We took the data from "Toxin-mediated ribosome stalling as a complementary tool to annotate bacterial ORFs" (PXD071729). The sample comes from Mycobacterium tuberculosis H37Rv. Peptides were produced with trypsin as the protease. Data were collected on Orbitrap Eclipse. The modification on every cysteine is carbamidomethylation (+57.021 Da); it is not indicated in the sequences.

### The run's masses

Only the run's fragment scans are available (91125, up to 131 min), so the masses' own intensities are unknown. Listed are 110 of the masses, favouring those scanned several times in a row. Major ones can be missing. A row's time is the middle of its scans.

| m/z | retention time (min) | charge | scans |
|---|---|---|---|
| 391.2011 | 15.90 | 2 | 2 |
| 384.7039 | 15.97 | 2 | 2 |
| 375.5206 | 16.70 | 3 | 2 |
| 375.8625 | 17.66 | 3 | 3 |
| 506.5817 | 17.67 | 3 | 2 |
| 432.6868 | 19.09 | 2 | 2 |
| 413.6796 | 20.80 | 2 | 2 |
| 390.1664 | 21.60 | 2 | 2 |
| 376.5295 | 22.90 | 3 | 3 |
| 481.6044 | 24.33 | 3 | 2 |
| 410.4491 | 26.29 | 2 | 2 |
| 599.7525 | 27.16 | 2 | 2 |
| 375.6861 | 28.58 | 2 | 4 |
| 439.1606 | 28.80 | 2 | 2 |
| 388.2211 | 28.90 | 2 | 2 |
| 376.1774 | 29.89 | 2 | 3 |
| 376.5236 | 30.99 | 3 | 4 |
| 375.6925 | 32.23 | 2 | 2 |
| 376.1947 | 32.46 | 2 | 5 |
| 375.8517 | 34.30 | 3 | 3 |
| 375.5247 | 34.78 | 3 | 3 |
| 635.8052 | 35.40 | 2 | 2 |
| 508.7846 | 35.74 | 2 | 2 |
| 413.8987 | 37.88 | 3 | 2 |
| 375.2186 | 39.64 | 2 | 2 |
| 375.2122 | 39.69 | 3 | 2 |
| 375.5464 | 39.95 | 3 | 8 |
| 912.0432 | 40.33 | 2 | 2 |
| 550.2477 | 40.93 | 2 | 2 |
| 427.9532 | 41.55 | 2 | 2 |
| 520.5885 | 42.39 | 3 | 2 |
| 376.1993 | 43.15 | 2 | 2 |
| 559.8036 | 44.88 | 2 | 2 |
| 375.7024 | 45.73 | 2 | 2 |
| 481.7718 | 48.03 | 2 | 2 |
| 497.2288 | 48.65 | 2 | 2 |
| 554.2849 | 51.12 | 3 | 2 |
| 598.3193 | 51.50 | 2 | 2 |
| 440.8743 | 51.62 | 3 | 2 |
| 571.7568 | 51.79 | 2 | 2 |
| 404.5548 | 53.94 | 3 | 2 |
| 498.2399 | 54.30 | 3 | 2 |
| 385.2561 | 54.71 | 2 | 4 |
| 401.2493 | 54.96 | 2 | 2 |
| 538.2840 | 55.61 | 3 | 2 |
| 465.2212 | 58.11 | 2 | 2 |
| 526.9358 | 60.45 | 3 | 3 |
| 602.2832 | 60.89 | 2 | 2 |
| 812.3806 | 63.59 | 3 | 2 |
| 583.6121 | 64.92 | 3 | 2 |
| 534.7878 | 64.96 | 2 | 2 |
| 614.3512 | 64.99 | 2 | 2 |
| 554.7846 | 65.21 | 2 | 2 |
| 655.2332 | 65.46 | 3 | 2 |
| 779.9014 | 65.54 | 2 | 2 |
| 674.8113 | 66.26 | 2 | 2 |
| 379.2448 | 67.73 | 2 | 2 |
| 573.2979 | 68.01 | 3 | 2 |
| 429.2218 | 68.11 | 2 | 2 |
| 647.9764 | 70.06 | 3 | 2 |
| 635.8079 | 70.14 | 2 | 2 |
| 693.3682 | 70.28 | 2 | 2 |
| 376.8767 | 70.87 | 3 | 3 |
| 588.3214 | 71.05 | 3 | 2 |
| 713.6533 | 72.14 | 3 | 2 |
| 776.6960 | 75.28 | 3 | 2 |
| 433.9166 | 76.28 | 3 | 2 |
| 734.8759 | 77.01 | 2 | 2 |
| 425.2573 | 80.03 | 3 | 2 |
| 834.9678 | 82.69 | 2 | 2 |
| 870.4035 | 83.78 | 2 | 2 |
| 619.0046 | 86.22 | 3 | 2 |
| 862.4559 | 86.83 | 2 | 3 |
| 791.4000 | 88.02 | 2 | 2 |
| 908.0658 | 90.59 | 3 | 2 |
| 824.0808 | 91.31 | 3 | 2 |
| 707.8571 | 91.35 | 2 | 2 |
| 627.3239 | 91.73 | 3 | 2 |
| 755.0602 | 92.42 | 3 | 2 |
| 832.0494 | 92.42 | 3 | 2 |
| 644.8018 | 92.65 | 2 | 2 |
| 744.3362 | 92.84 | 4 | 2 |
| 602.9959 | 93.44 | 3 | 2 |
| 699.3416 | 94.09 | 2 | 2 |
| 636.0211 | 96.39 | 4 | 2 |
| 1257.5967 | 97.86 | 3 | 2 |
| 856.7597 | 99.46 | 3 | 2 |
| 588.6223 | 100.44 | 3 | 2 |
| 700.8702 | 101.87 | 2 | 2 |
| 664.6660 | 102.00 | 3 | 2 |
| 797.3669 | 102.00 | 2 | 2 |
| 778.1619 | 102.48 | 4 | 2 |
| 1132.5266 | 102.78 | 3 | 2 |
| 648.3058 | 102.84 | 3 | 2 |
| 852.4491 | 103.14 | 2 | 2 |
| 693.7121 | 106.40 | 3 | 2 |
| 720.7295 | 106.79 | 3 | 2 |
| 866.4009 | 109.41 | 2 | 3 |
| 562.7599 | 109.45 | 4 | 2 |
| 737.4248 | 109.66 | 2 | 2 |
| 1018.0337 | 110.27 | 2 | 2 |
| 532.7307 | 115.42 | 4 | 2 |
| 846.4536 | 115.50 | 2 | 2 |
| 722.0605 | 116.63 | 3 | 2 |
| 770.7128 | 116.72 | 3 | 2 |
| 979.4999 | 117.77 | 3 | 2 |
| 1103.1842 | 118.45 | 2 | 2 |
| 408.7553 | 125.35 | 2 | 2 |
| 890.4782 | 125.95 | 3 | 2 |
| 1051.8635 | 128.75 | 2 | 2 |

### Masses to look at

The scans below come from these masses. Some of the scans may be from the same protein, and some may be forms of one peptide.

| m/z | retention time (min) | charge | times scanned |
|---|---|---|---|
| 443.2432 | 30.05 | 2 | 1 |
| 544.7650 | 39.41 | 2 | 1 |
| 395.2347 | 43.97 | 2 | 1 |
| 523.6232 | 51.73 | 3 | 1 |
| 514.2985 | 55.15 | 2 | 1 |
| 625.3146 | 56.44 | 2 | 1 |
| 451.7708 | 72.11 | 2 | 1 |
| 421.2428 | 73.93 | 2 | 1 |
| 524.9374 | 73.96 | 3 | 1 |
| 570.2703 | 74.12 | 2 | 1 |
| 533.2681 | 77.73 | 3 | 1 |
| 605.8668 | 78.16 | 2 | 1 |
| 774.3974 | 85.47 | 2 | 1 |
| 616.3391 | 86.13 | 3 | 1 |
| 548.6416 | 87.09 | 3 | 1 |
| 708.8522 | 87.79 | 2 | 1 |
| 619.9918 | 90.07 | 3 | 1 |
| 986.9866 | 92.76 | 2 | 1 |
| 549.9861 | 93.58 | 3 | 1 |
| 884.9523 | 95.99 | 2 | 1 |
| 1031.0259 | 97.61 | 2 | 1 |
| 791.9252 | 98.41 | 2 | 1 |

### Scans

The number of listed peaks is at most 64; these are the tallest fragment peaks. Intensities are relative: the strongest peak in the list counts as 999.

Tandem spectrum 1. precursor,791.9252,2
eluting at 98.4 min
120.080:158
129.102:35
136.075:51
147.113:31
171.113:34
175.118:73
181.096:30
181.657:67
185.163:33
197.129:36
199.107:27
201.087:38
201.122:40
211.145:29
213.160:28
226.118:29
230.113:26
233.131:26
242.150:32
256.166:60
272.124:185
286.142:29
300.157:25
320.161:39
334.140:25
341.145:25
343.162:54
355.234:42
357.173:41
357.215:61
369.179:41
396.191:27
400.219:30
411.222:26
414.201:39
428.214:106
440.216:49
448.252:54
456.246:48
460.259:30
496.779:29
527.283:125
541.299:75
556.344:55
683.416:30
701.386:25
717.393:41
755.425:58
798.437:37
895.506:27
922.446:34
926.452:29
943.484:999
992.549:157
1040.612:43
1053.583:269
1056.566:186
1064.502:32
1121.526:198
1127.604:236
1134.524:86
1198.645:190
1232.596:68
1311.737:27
Potential peptides: {"VGDIAALPEAIEAASR": "highly likely"}
Source protein: Pyruvate carboxylase (pca, I6YEU0)
Fragment ions: 943.484 (y9), 1127.604 (y11), 1198.645 (y12), 1056.566 (y10), 272.124 (b3), 527.283 (b6), 175.118 (y1), 256.166 (internal IAA), 456.246 (b5), 717.393 (y7), 201.087 (internal EA), 129.102 (a2), 211.145 (internal LP), 286.142 (internal GDI), 926.452 (y9-NH3), 1311.737 (y13), 411.222 (internal ALPE), 230.113 (internal AAS), 300.157 (internal DIA)

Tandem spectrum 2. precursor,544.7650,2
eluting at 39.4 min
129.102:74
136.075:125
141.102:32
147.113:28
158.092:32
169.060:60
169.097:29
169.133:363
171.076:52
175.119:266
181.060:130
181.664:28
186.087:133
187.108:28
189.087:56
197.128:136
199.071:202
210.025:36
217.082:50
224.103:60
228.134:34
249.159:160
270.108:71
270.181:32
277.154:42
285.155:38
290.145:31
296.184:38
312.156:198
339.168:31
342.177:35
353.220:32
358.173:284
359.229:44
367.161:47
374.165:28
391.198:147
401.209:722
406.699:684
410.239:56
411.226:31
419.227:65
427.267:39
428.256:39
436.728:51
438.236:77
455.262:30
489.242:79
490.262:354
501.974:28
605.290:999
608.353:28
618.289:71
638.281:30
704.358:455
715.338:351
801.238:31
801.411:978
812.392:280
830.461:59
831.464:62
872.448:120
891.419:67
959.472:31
Potential peptides: {"ESAPVDVTDR": "almost certain"}
Source protein: ATP-dependent Clp protease adapter protein ClpS (clpS, P9WPC1)
Fragment ions: 605.290 (y5), 801.411 (y7), 401.209 (y7²⁺), 704.358 (y6), 169.133 (internal PV-CO), 490.262 (y4), 175.119 (y1), 199.071 (b2-H2O), 312.156 (internal PVD), 391.198 (y3), 197.128 (internal PV), 872.448 (y8), 270.108 (b3-H2O), 189.087 (a2), 436.728 (y8²⁺), 217.082 (b2), 367.161 (b4-H2O), 141.102 (internal AP-CO), 158.092 (y1-NH3), 290.145 (y2), 411.226 (internal PVDV), 959.472 (y9), 169.097 (internal AP), 374.165 (y3-NH3)

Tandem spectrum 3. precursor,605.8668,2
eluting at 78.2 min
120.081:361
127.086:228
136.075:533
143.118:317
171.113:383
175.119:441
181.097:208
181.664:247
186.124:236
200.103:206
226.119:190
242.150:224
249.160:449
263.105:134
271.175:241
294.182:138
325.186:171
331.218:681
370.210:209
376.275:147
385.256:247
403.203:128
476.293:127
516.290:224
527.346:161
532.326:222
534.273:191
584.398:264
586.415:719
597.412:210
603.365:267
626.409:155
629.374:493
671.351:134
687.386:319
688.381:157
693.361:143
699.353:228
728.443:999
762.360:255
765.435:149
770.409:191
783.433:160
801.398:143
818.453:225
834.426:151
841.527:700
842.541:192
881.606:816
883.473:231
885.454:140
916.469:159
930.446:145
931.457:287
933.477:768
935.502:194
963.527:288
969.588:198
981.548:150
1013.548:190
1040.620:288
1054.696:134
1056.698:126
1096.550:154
Potential peptides: {"AVAQIVLLNNR": "almost certain"}
Source protein: Calcium-transporting ATPase CtpE (ctpE, P9WPT1)
Fragment ions: 728.443 (y6), 841.527 (y7), 629.374 (y5), 175.119 (y1), 171.113 (b2), 143.118 (a2), 1040.620 (y9), 516.290 (y4), 242.150 (b3), 370.210 (b4), 969.588 (y8), 403.203 (y3)

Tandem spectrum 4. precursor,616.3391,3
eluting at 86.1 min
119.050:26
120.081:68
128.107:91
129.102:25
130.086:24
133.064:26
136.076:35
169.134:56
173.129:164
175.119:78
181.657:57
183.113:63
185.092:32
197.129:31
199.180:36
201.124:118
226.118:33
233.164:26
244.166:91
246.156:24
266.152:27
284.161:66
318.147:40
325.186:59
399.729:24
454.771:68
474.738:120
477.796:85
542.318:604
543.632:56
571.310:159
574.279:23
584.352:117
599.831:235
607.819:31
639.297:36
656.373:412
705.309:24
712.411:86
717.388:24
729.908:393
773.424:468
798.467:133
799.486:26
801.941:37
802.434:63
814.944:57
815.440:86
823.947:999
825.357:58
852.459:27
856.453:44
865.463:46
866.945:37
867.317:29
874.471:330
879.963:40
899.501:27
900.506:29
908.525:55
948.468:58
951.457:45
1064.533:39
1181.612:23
Potential peptides: {"VTTSFIDERPQLLTAR": "almost certain"}
Source protein: Pyruvate carboxylase (pca, I6YEU0)
Fragment ions: 823.947 (y14²⁺), 542.318 (y9²⁺), 773.424 (y13²⁺), 656.373 (y11²⁺), 729.908 (y12²⁺), 874.471 (y15²⁺), 599.831 (y10²⁺), 173.129 (a2), 201.124 (b2), 815.440 (y14-NH3²⁺), 477.796 (y8²⁺), 175.119 (y1), 120.081 (imm. F), 284.161 (b3-H2O), 183.113 (b2-H2O), 814.944 (y14-H2O²⁺), 865.463 (y15-H2O²⁺), 226.118 (internal PQ), 246.156 (y2)

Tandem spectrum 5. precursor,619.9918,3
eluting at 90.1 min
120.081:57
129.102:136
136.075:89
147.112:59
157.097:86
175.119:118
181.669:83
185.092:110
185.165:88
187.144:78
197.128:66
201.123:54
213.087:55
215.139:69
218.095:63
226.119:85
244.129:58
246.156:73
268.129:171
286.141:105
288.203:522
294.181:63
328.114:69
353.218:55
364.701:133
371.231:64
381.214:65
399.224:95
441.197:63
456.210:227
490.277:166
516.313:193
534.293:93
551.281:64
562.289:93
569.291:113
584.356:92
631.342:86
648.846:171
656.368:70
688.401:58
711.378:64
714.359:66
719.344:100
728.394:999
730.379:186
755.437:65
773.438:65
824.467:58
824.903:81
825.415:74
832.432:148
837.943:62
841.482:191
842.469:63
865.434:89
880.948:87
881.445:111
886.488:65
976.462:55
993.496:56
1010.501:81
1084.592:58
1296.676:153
Potential peptides: {"PSTIYPDDKLPDLDLR": "almost certain"}
Source protein: Pyruvate carboxylase (pca, I6YEU0)
Fragment ions: 728.394 (y6), 288.203 (y2), 456.210 (internal PDDK), 516.313 (y4), 841.482 (y7), 730.379 (y12²⁺), 648.846 (y11²⁺), 268.129 (b3-H2O), 1296.676 (y11), 364.701 (y6²⁺), 175.119 (y1), 569.291 (internal PDDKL), 881.445 (y15²⁺ isotope), 185.092 (b2), 286.141 (b3), 399.224 (b4), 562.289 (b5), 534.293 (y9-NH3²⁺), 136.075 (imm. Y), 880.948 (y15²⁺), 631.342 (y5), 157.097 (a2), 187.144 (internal TI-CO), 328.114 (internal PDD), 215.139 (internal TI), 197.128 (internal TI-H2O), 381.214 (b4-H2O), 711.378 (y6-NH3), 371.231 (a4), 441.197 (internal PDLD), 1084.592 (y9), 244.129 (internal DK), 213.087 (internal PD)

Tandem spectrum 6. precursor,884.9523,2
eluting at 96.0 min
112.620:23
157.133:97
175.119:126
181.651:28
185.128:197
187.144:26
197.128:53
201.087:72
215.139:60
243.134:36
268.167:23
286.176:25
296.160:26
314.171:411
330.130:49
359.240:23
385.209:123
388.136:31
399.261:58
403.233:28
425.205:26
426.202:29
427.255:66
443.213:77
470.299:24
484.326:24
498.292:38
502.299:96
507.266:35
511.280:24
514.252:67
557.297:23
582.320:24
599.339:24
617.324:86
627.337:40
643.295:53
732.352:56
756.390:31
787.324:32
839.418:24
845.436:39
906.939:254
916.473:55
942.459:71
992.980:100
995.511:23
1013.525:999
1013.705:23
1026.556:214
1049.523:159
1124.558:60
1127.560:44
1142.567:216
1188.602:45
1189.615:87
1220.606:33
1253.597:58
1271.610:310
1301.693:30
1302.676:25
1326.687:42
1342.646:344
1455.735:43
Potential peptides: {"LAEIAEEPALDDVLDR": "almost certain"}
Source protein: Putative antitoxin VapB12 (vapB12, P9WJ53)
Fragment ions: 1013.525 (y9), 314.171 (b3), 1342.646 (y12), 1271.610 (y11), 1142.567 (y10), 185.128 (b2), 175.119 (y1), 385.209 (internal AEIA), 157.133 (a2), 502.299 (y4), 617.324 (y5), 443.213 (internal EIAE), 201.087 (internal AE), 427.255 (b4), 1124.558 (y10-H2O), 215.139 (internal EI-CO), 1253.597 (y11-H2O), 399.261 (a4), 732.352 (y6), 916.473 (y8), 330.130 (internal AEE), 1455.735 (y13), 627.337 (b6), 845.436 (y7), 498.292 (b5), 243.134 (internal EI), 507.266 (y9²⁺), 403.233 (y3), 296.160 (b3-H2O), 286.176 (a3), 470.299 (a5), 599.339 (a6), 995.511 (y9-H2O)

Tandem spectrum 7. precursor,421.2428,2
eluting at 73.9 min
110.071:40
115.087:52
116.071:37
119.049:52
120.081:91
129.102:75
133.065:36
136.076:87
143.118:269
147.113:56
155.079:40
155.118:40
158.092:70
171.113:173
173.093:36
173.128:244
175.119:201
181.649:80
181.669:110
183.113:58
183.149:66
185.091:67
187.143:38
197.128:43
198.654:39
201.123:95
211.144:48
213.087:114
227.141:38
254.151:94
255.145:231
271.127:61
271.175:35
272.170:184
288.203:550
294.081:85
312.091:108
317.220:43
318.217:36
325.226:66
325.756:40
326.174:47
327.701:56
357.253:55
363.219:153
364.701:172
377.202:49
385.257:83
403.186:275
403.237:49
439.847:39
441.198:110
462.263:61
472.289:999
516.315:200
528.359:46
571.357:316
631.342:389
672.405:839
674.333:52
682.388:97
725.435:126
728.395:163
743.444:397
Compared with scan 5, this peptide measures about 1016.48 Da lighter. Recurring here: that scan's y1, y2, y4, y5, y6 and y6²⁺.
Potential peptides: {"LPDLDLR": "almost certain"}
Source protein: Pyruvate carboxylase (pca, I6YEU0)
Fragment ions: 288.203 (y2), 631.342 (y5), 175.119 (y1), 516.315 (y4), 364.701 (y6²⁺), 728.395 (y6), 441.198 (internal PDLD), 158.092 (y1-NH3), 183.149 (a2), 211.144 (b2), 326.174 (b3), 271.175 (y2-NH3)
Another precursor seems to contribute: VATVSLPR (2+), giving 171.113 (b2), 272.170 (y2), 385.257 (y3), 472.289 (y4), 571.357 (y5), 672.405 (y6), 743.444 (y7)

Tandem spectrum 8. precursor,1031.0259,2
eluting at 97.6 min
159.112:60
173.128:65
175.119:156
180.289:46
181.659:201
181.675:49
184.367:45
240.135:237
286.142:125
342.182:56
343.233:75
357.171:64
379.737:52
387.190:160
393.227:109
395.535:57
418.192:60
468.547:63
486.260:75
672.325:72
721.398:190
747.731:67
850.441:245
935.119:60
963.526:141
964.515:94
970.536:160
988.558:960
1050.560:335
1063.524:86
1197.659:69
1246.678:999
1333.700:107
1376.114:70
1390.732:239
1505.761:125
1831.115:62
Potential peptides: not identified
A peptide near this m/z would explain some peaks: VTGLDADGSPVSIEGTGLFAR (2+), giving 175.119 (y1), 393.227 (y3), 672.325 (b7), 721.398 (y7), 850.441 (y8), 963.526 (y9), 1050.560 (y10), 1246.678 (y12), 1390.732 (y14), 1505.761 (y15)

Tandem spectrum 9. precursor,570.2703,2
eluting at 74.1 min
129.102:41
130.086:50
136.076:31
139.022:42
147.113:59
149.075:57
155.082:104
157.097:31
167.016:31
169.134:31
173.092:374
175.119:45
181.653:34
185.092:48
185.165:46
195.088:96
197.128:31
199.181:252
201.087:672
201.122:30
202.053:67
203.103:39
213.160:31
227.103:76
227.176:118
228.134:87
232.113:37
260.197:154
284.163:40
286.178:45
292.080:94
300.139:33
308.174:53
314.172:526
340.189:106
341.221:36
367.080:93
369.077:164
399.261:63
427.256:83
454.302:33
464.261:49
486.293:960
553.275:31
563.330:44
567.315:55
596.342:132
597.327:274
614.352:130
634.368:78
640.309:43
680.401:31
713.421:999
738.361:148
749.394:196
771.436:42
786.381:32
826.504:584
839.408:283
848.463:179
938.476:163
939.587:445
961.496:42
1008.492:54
Potential peptides: {"MCVDAVAFAR": "highly likely"}
Source protein: Pyruvate carboxylase (pca, I6YEU0)
Fragment ions: 749.394 (y7), 848.463 (y8), 292.080 (b2), 634.368 (y6), 1008.492 (y9), 464.261 (y4), 175.119 (y1), 563.330 (y5)

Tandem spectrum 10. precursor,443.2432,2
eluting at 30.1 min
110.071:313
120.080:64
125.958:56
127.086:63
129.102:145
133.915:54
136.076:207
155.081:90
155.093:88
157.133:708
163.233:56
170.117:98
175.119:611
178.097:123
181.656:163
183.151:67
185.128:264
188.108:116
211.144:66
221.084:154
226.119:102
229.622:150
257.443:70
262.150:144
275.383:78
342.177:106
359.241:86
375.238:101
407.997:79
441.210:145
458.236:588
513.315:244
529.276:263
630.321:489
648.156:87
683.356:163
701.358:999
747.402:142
Potential peptides: {"ALATAPADR": "almost certain"}
Source protein: Serine/threonine-protein kinase PknI (pknI, P9WI69)
Fragment ions: 701.358 (y7), 157.133 (a2), 175.119 (y1), 458.236 (y4), 630.321 (y6), 185.128 (b2), 529.276 (y5), 229.622 (y4²⁺), 441.210 (y4-NH3), 342.177 (y7-H2O²⁺)

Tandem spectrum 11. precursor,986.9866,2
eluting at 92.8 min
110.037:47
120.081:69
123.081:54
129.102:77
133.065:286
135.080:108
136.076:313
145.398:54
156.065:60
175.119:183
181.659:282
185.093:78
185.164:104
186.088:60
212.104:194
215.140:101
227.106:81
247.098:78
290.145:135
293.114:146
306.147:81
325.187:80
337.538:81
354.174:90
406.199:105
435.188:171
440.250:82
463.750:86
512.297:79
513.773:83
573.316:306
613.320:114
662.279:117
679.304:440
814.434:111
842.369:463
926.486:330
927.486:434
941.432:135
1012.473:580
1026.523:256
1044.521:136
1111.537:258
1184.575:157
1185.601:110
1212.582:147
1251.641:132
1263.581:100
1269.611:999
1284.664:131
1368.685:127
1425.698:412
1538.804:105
Potential peptides: {"AAYELGVGTVAVYPYEDR": "almost certain"}
Source protein: Pyruvate carboxylase (pca, I6YEU0)
Fragment ions: 1269.611 (y11), 1012.473 (y8), 842.369 (y6), 679.304 (y5), 1425.698 (y13), 136.076 (imm. Y), 1111.537 (y9), 175.119 (y1), 435.188 (b4), 1212.582 (y10), 293.114 (internal YE), 290.145 (y2), 941.432 (y7), 1368.685 (y12), 662.279 (y5-NH3), 1538.804 (y14), 406.199 (internal YEL), 306.147 (b3)

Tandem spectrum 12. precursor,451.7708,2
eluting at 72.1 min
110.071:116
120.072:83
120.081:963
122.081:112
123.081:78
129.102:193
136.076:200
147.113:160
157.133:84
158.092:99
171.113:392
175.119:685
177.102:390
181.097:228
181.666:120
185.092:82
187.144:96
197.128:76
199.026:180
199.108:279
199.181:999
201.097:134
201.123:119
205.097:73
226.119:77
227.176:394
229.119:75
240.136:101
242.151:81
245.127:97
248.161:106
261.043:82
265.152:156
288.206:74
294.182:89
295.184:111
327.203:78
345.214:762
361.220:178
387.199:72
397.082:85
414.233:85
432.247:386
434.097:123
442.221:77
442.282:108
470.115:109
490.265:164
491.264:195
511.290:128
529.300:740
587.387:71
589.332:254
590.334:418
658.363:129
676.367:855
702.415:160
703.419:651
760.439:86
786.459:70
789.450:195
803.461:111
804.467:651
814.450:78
Potential peptides: {"LLFPSPTK": "almost certain"}
Source protein: Pyruvate carboxylase (pca, I6YEU0)
Fragment ions: 199.181 (a2), 120.081 (imm. F), 676.367 (y6), 345.214 (y3), 529.300 (y5), 227.176 (b2), 171.113 (internal PT-CO), 432.247 (y4), 199.108 (internal PT), 181.097 (internal PT-H2O), 789.450 (y7), 129.102 (y1-H2O), 147.113 (y1), 265.152 (y5²⁺), 658.363 (y6-H2O), 511.290 (y5-H2O), 248.161 (y2), 245.127 (internal FP), 414.233 (y4-H2O), 185.092 (internal PS), 327.203 (y3-H2O)

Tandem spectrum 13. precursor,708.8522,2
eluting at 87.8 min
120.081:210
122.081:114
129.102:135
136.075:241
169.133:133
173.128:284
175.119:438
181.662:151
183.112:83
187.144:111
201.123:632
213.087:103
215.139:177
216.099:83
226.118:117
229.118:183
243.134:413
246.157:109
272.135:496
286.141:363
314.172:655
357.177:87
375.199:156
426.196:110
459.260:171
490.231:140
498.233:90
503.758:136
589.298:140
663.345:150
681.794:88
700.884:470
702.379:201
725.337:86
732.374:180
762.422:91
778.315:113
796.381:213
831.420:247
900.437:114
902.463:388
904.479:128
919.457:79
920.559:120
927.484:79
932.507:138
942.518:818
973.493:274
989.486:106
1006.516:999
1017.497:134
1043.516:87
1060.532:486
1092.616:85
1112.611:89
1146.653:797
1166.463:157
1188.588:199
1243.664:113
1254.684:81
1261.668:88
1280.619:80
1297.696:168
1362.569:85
Potential peptides: {"DLGASAAELVDEAR": "almost certain"}
Source protein: Putative antitoxin VapB12 (vapB12, P9WJ53)
Fragment ions: 314.172 (internal AEL), 201.123 (a2), 1060.532 (y10), 175.119 (y1), 902.463 (y8), 286.141 (b3), 973.493 (y9), 831.420 (y7), 702.379 (y6), 1188.588 (y12), 229.118 (b2), 375.199 (y3), 589.298 (y5), 490.231 (y4), 426.196 (b5-H2O), 246.157 (y2), 1043.516 (y10-NH3), 357.177 (b4), 216.099 (internal GAS), 927.484 (b10)

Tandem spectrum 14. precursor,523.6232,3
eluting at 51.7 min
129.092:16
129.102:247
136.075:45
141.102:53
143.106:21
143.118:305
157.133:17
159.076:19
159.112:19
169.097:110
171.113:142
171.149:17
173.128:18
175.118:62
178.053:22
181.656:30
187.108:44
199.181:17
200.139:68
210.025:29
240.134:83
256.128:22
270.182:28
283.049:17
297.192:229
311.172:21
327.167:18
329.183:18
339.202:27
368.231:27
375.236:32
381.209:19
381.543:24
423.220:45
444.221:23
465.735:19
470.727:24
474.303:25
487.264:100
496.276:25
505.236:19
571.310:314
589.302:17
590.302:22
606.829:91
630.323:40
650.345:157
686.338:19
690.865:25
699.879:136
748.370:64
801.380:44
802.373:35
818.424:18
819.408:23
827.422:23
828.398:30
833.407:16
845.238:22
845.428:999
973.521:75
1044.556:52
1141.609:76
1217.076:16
Potential peptides: {"AVVSAPAKPGTTWQR": "almost certain"}
Source protein: ATP-dependent Clp protease adapter protein ClpS (clpS, P9WPC1)
Fragment ions: 845.428 (y7), 571.310 (y10²⁺), 143.118 (a2), 297.192 (internal PAK), 650.345 (y12²⁺), 171.113 (b2), 699.879 (y13²⁺), 169.097 (internal AP), 487.264 (y8²⁺), 606.829 (y11²⁺), 240.134 (internal APA), 1141.609 (y10), 973.521 (y8), 200.139 (internal AK), 748.370 (y6), 175.118 (y1), 141.102 (internal AP-CO), 1044.556 (y9), 423.220 (y7²⁺), 187.108 (internal VS), 828.398 (y7-NH3), 270.182 (b3), 339.202 (b4-H2O), 368.231 (internal APAK), 690.865 (y13-H2O²⁺), 827.422 (y7-H2O), 256.128 (internal SAP), 590.302 (y4), 159.076 (internal SA), 159.112 (internal VS-CO), 327.167 (internal SAPA)

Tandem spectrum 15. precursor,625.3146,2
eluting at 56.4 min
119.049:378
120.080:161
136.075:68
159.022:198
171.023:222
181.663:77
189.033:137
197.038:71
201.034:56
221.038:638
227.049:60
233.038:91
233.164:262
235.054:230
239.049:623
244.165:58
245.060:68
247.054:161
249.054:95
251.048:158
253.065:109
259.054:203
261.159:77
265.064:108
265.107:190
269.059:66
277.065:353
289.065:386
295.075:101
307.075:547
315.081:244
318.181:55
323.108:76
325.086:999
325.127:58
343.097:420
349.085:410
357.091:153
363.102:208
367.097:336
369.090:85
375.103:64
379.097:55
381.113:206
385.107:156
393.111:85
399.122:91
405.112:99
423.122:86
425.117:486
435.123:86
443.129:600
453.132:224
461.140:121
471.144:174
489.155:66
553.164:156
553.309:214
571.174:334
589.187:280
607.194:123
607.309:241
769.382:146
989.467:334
Potential peptides: {"LFGYSEPHATK": "highly likely"}
Source protein: ATP-dependent Clp protease adapter protein ClpS (clpS, P9WPC1)
Fragment ions: 989.467 (y9), 233.164 (a2), 553.309 (y5), 120.080 (imm. F), 769.382 (y7), 261.159 (b2), 136.075 (imm. Y), 318.181 (b3)

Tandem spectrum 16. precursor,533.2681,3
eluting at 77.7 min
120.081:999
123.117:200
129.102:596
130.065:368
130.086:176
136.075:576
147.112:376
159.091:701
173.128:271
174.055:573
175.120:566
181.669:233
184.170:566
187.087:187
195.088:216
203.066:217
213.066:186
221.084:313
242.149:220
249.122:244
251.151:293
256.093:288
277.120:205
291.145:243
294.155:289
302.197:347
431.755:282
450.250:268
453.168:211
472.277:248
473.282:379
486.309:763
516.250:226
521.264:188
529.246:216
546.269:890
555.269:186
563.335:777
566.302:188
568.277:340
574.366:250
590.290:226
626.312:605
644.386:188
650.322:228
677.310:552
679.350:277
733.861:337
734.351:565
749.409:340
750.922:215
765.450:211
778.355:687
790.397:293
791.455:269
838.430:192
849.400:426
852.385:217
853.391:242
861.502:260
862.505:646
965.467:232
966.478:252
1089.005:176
Potential peptides: {"LHAAGLWATMQQDR": "almost certain"}
Source protein: ATP-dependent Clp protease adapter protein ClpS (clpS, P9WPC1)
Fragment ions: 546.269 (y4), 563.335 (b6), 159.091 (imm. W), 778.355 (y6), 175.120 (y1), 734.351 (y13-NH3²⁺), 677.310 (y5), 849.400 (y7), 749.409 (b7), 733.861 (y13-H2O²⁺), 251.151 (b2), 450.250 (b5), 529.246 (y4-NH3)

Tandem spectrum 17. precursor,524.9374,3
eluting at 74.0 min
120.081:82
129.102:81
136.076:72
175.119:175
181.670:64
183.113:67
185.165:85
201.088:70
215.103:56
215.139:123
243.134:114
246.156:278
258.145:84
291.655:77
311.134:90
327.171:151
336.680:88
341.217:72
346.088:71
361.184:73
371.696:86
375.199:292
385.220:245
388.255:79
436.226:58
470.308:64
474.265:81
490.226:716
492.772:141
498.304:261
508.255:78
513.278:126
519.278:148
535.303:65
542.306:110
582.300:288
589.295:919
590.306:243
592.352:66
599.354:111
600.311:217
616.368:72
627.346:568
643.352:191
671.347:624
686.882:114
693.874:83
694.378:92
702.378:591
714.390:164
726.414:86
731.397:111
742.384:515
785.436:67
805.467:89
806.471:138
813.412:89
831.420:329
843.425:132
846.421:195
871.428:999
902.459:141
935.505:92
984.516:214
Relative to scan 13, the neutral mass is about 156.10 Da heavier. The peaks in common include scan 13's y1, y2, y3, y4, y5, y6, y7 and y8. Shifted by that mass: that scan's b2 to 385.220 (b3 here), b4 to 513.278 (b5 here).
Potential peptides: {"RDLGASAAELVDEAR": "almost certain"}
Source protein: Putative antitoxin VapB12 (vapB12, P9WJ53)
Fragment ions: 871.428 (b9), 589.295 (y5), 490.226 (y4), 671.347 (b7), 702.378 (y6), 742.384 (b8), 831.420 (y7), 375.199 (y3), 582.300 (b6-H2O), 246.156 (y2), 385.220 (b3), 600.311 (b6), 984.516 (b10), 643.352 (a7), 175.119 (y1), 714.390 (a8), 327.171 (b7-H2O²⁺), 902.459 (y8), 513.278 (b5), 215.139 (internal EL-CO), 243.134 (internal EL), 813.412 (y7-H2O), 371.696 (b8²⁺), 291.655 (b6-H2O²⁺), 201.088 (internal AE), 215.103 (internal VD)
Another precursor seems to contribute: RVEIEVDDDLIQK (3+), giving 388.255 (y3), 498.304 (b4), 616.368 (y5), 627.346 (b5), 726.414 (b6), 731.397 (y6), 846.421 (y7)

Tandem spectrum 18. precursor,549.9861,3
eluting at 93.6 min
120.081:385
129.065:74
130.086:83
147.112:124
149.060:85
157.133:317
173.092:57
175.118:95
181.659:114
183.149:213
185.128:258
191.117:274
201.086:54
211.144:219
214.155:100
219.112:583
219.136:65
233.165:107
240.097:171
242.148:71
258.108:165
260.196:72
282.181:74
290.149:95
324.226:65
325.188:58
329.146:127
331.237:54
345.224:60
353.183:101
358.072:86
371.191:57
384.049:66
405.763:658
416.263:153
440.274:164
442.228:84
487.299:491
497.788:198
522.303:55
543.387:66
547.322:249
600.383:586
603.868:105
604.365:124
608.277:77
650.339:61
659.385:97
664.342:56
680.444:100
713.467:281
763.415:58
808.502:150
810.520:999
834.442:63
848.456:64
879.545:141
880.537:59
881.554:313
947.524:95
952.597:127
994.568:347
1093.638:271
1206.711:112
Potential peptides: {"LAEQIVDAGAHVLAIK": "almost certain"}
Source protein: Pyruvate carboxylase (pca, I6YEU0)
Fragment ions: 994.568 (y10), 157.133 (a2), 1093.638 (y11), 185.128 (b2), 547.322 (y11²⁺), 497.788 (y10²⁺), 440.274 (y9²⁺), 808.502 (y8), 879.545 (y9), 329.146 (internal AEQ), 147.112 (y1), 604.365 (y12²⁺ isotope), 1206.711 (y12), 603.868 (y12²⁺), 353.183 (internal EQI-H2O), 680.444 (y6), 659.385 (y13-NH3²⁺), 442.228 (b4), 130.086 (y1-NH3), 260.196 (y2), 543.387 (y5), 371.191 (internal EQI), 331.237 (y3)
Another precursor seems to contribute: FAAPLIAAGLR (2+), giving 175.118 (y1), 219.112 (b2), 290.149 (b3), 345.224 (y3), 416.263 (y4), 487.299 (y5), 600.383 (y6), 713.467 (y7), 810.520 (y8), 881.554 (y9), 952.597 (y10)

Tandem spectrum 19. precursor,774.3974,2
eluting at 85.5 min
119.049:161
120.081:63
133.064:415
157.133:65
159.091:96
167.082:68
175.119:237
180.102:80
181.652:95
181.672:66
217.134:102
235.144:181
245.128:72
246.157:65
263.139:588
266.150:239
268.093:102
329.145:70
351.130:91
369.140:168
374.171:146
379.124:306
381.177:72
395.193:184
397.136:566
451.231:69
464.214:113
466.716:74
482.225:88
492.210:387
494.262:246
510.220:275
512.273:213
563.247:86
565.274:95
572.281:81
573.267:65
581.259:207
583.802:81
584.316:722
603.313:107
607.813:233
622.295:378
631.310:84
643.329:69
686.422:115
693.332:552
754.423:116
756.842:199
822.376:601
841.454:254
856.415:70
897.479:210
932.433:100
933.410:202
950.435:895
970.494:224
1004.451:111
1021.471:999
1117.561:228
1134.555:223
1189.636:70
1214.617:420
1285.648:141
Potential peptides: {"VYAPFESGLPGPTGR": "almost certain"}
Source protein: Pyruvate carboxylase (pca, I6YEU0)
Fragment ions: 584.316 (y6), 263.139 (b2), 1214.617 (y12), 841.454 (y9), 175.119 (y1), 607.813 (y12²⁺), 1117.561 (y11), 970.494 (y10), 235.144 (a2), 374.171 (internal PFE), 1285.648 (y13), 754.423 (y8), 631.310 (internal PFESGL), 245.128 (b2-H2O), 643.329 (y13²⁺), 120.081 (imm. F)

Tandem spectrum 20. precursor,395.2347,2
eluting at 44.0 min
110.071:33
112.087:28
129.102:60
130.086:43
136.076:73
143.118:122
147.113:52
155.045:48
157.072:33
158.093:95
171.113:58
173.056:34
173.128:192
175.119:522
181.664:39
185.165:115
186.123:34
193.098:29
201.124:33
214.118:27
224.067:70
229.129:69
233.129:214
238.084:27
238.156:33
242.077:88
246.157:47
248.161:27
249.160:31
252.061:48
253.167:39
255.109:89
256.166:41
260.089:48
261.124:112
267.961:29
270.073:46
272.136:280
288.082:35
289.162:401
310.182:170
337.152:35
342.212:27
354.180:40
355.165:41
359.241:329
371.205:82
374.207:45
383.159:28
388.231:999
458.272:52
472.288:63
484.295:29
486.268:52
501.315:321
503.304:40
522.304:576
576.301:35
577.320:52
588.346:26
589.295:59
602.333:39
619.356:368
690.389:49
Potential peptides: {"VAPYLAR": "almost certain"}
Source protein: Pyruvate carboxylase (pca, I6YEU0)
Fragment ions: 522.304 (y4), 175.119 (y1), 619.356 (y5), 359.241 (y3), 310.182 (y5²⁺), 143.118 (a2), 158.093 (y1-NH3), 136.076 (imm. Y), 229.129 (y2-NH3), 171.113 (b2), 690.389 (y6), 246.157 (y2), 374.207 (internal PYL), 602.333 (y5-NH3), 112.087 (imm. R-NH3), 342.212 (y3-NH3)

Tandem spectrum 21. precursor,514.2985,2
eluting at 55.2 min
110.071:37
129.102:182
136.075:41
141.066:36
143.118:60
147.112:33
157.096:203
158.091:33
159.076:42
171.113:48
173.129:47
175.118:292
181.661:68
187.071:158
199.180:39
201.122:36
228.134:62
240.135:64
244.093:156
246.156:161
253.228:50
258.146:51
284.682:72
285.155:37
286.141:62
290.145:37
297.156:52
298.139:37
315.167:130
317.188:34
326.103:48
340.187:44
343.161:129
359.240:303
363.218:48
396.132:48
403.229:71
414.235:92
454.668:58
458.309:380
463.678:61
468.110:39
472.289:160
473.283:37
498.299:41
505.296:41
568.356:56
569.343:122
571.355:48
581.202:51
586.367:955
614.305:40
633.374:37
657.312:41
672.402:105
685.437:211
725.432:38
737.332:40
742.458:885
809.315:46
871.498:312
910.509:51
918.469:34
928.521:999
Potential peptides: {"[Acetyl]-LQSAAGVLAR": "about even"}
Source protein: Serine/threonine-protein kinase PknI (pknI, P9WI69), if the peptide is right
Fragment ions: 586.367 (y6), 458.309 (y4), 359.240 (y3), 175.118 (y1), 246.156 (y2), 569.343 (y6-NH3), 228.134 (internal AGV), 505.296 (p-H2O²⁺), 498.299 (y5-NH3), 158.091 (y1-NH3)

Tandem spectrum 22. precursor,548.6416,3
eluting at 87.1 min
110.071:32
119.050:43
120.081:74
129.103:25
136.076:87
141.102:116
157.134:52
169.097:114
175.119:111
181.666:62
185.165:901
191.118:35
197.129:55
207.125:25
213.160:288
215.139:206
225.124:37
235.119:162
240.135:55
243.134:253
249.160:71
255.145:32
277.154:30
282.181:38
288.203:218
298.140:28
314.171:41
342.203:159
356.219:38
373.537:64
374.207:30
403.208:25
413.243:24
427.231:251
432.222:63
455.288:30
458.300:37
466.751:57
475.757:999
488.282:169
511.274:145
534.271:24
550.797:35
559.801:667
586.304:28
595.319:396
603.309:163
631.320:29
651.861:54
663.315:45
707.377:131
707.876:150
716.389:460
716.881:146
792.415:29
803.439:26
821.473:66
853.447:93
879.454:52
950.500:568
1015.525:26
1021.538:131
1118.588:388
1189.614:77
Potential peptides: {"VIELAPAPHLDAELR": "almost certain"}
Source protein: Pyruvate carboxylase (pca, I6YEU0)
Fragment ions: 475.757 (y8²⁺), 185.165 (a2), 559.801 (y10²⁺), 950.500 (y8), 716.389 (y6), 595.319 (y11²⁺), 1118.588 (y10), 213.160 (b2), 243.134 (internal IE), 427.231 (y7²⁺), 288.203 (y2), 215.139 (internal IE-CO), 488.282 (y4), 603.309 (y5), 235.119 (internal PH), 342.203 (b3), 707.876 (y13-NH3²⁺), 511.274 (y9²⁺), 1021.538 (y9), 707.377 (y13-H2O²⁺), 141.102 (internal AP-CO), 169.097 (internal AP), 175.119 (y1), 853.447 (y7), 466.751 (y8-H2O²⁺), 240.135 (internal APA), 651.861 (y12²⁺), 314.171 (internal ELA), 282.181 (internal LAP), 356.219 (internal IEL), 225.124 (internal IE-H2O), 550.797 (y10-H2O²⁺), 110.071 (imm. H), 455.288 (b4), 631.320 (internal PAPHLD), 403.208 (internal PAPH), 207.125 (internal PH-CO)

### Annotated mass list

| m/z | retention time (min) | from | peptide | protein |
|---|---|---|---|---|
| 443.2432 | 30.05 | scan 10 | ALATAPADR | pknI |
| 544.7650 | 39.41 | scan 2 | ESAPVDVTDR | clpS |
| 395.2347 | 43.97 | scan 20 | VAPYLAR | pca |
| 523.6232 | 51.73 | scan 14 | AVVSAPAKPGTTWQR | clpS |
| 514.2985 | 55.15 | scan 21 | [Acetyl]-LQSAAGVLAR (uncertain) | pknI, if the peptide is right |
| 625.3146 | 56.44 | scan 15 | LFGYSEPHATK | clpS |
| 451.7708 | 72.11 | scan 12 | LLFPSPTK | pca |
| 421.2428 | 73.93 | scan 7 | LPDLDLR | pca |
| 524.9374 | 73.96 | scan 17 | RDLGASAAELVDEAR | vapB12 |
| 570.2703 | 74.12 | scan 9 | MCVDAVAFAR | pca |
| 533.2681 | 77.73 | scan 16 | LHAAGLWATMQQDR | clpS |
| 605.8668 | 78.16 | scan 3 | AVAQIVLLNNR | ctpE |
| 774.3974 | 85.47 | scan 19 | VYAPFESGLPGPTGR | pca |
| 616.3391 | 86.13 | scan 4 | VTTSFIDERPQLLTAR | pca |
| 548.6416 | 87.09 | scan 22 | VIELAPAPHLDAELR | pca |
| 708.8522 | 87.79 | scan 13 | DLGASAAELVDEAR | vapB12 |
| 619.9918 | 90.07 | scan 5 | PSTIYPDDKLPDLDLR | pca |
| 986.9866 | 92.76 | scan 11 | AAYELGVGTVAVYPYEDR | pca |
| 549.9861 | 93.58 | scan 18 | LAEQIVDAGAHVLAIK | pca |
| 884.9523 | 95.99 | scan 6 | LAEIAEEPALDDVLDR | vapB12 |
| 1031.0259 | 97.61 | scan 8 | not assigned | - |
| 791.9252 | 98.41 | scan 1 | VGDIAALPEAIEAASR | pca |

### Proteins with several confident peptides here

- Scans 1, 4, 5, 7, 9, 11, 12, 18, 19, 20 and 22: 11 peptides of Pyruvate carboxylase (pca, I6YEU0). These scans cover residues 20-37, 171-186, 238-252, 255-264, 439-454, 480-495, 551-557, 688-703, 805-819 and 961-968 of its 1127 residues.
- Scans 2, 14, 15 and 16: 4 peptides of ATP-dependent Clp protease adapter protein ClpS (clpS, P9WPC1). These scans cover residues 2-26, 50-60 and 88-101 of its 101 residues.
- Scans 6, 13 and 17: 3 peptides of Putative antitoxin VapB12 (vapB12, P9WJ53). These scans cover residues 37-52 and 59-73 of its 75 residues.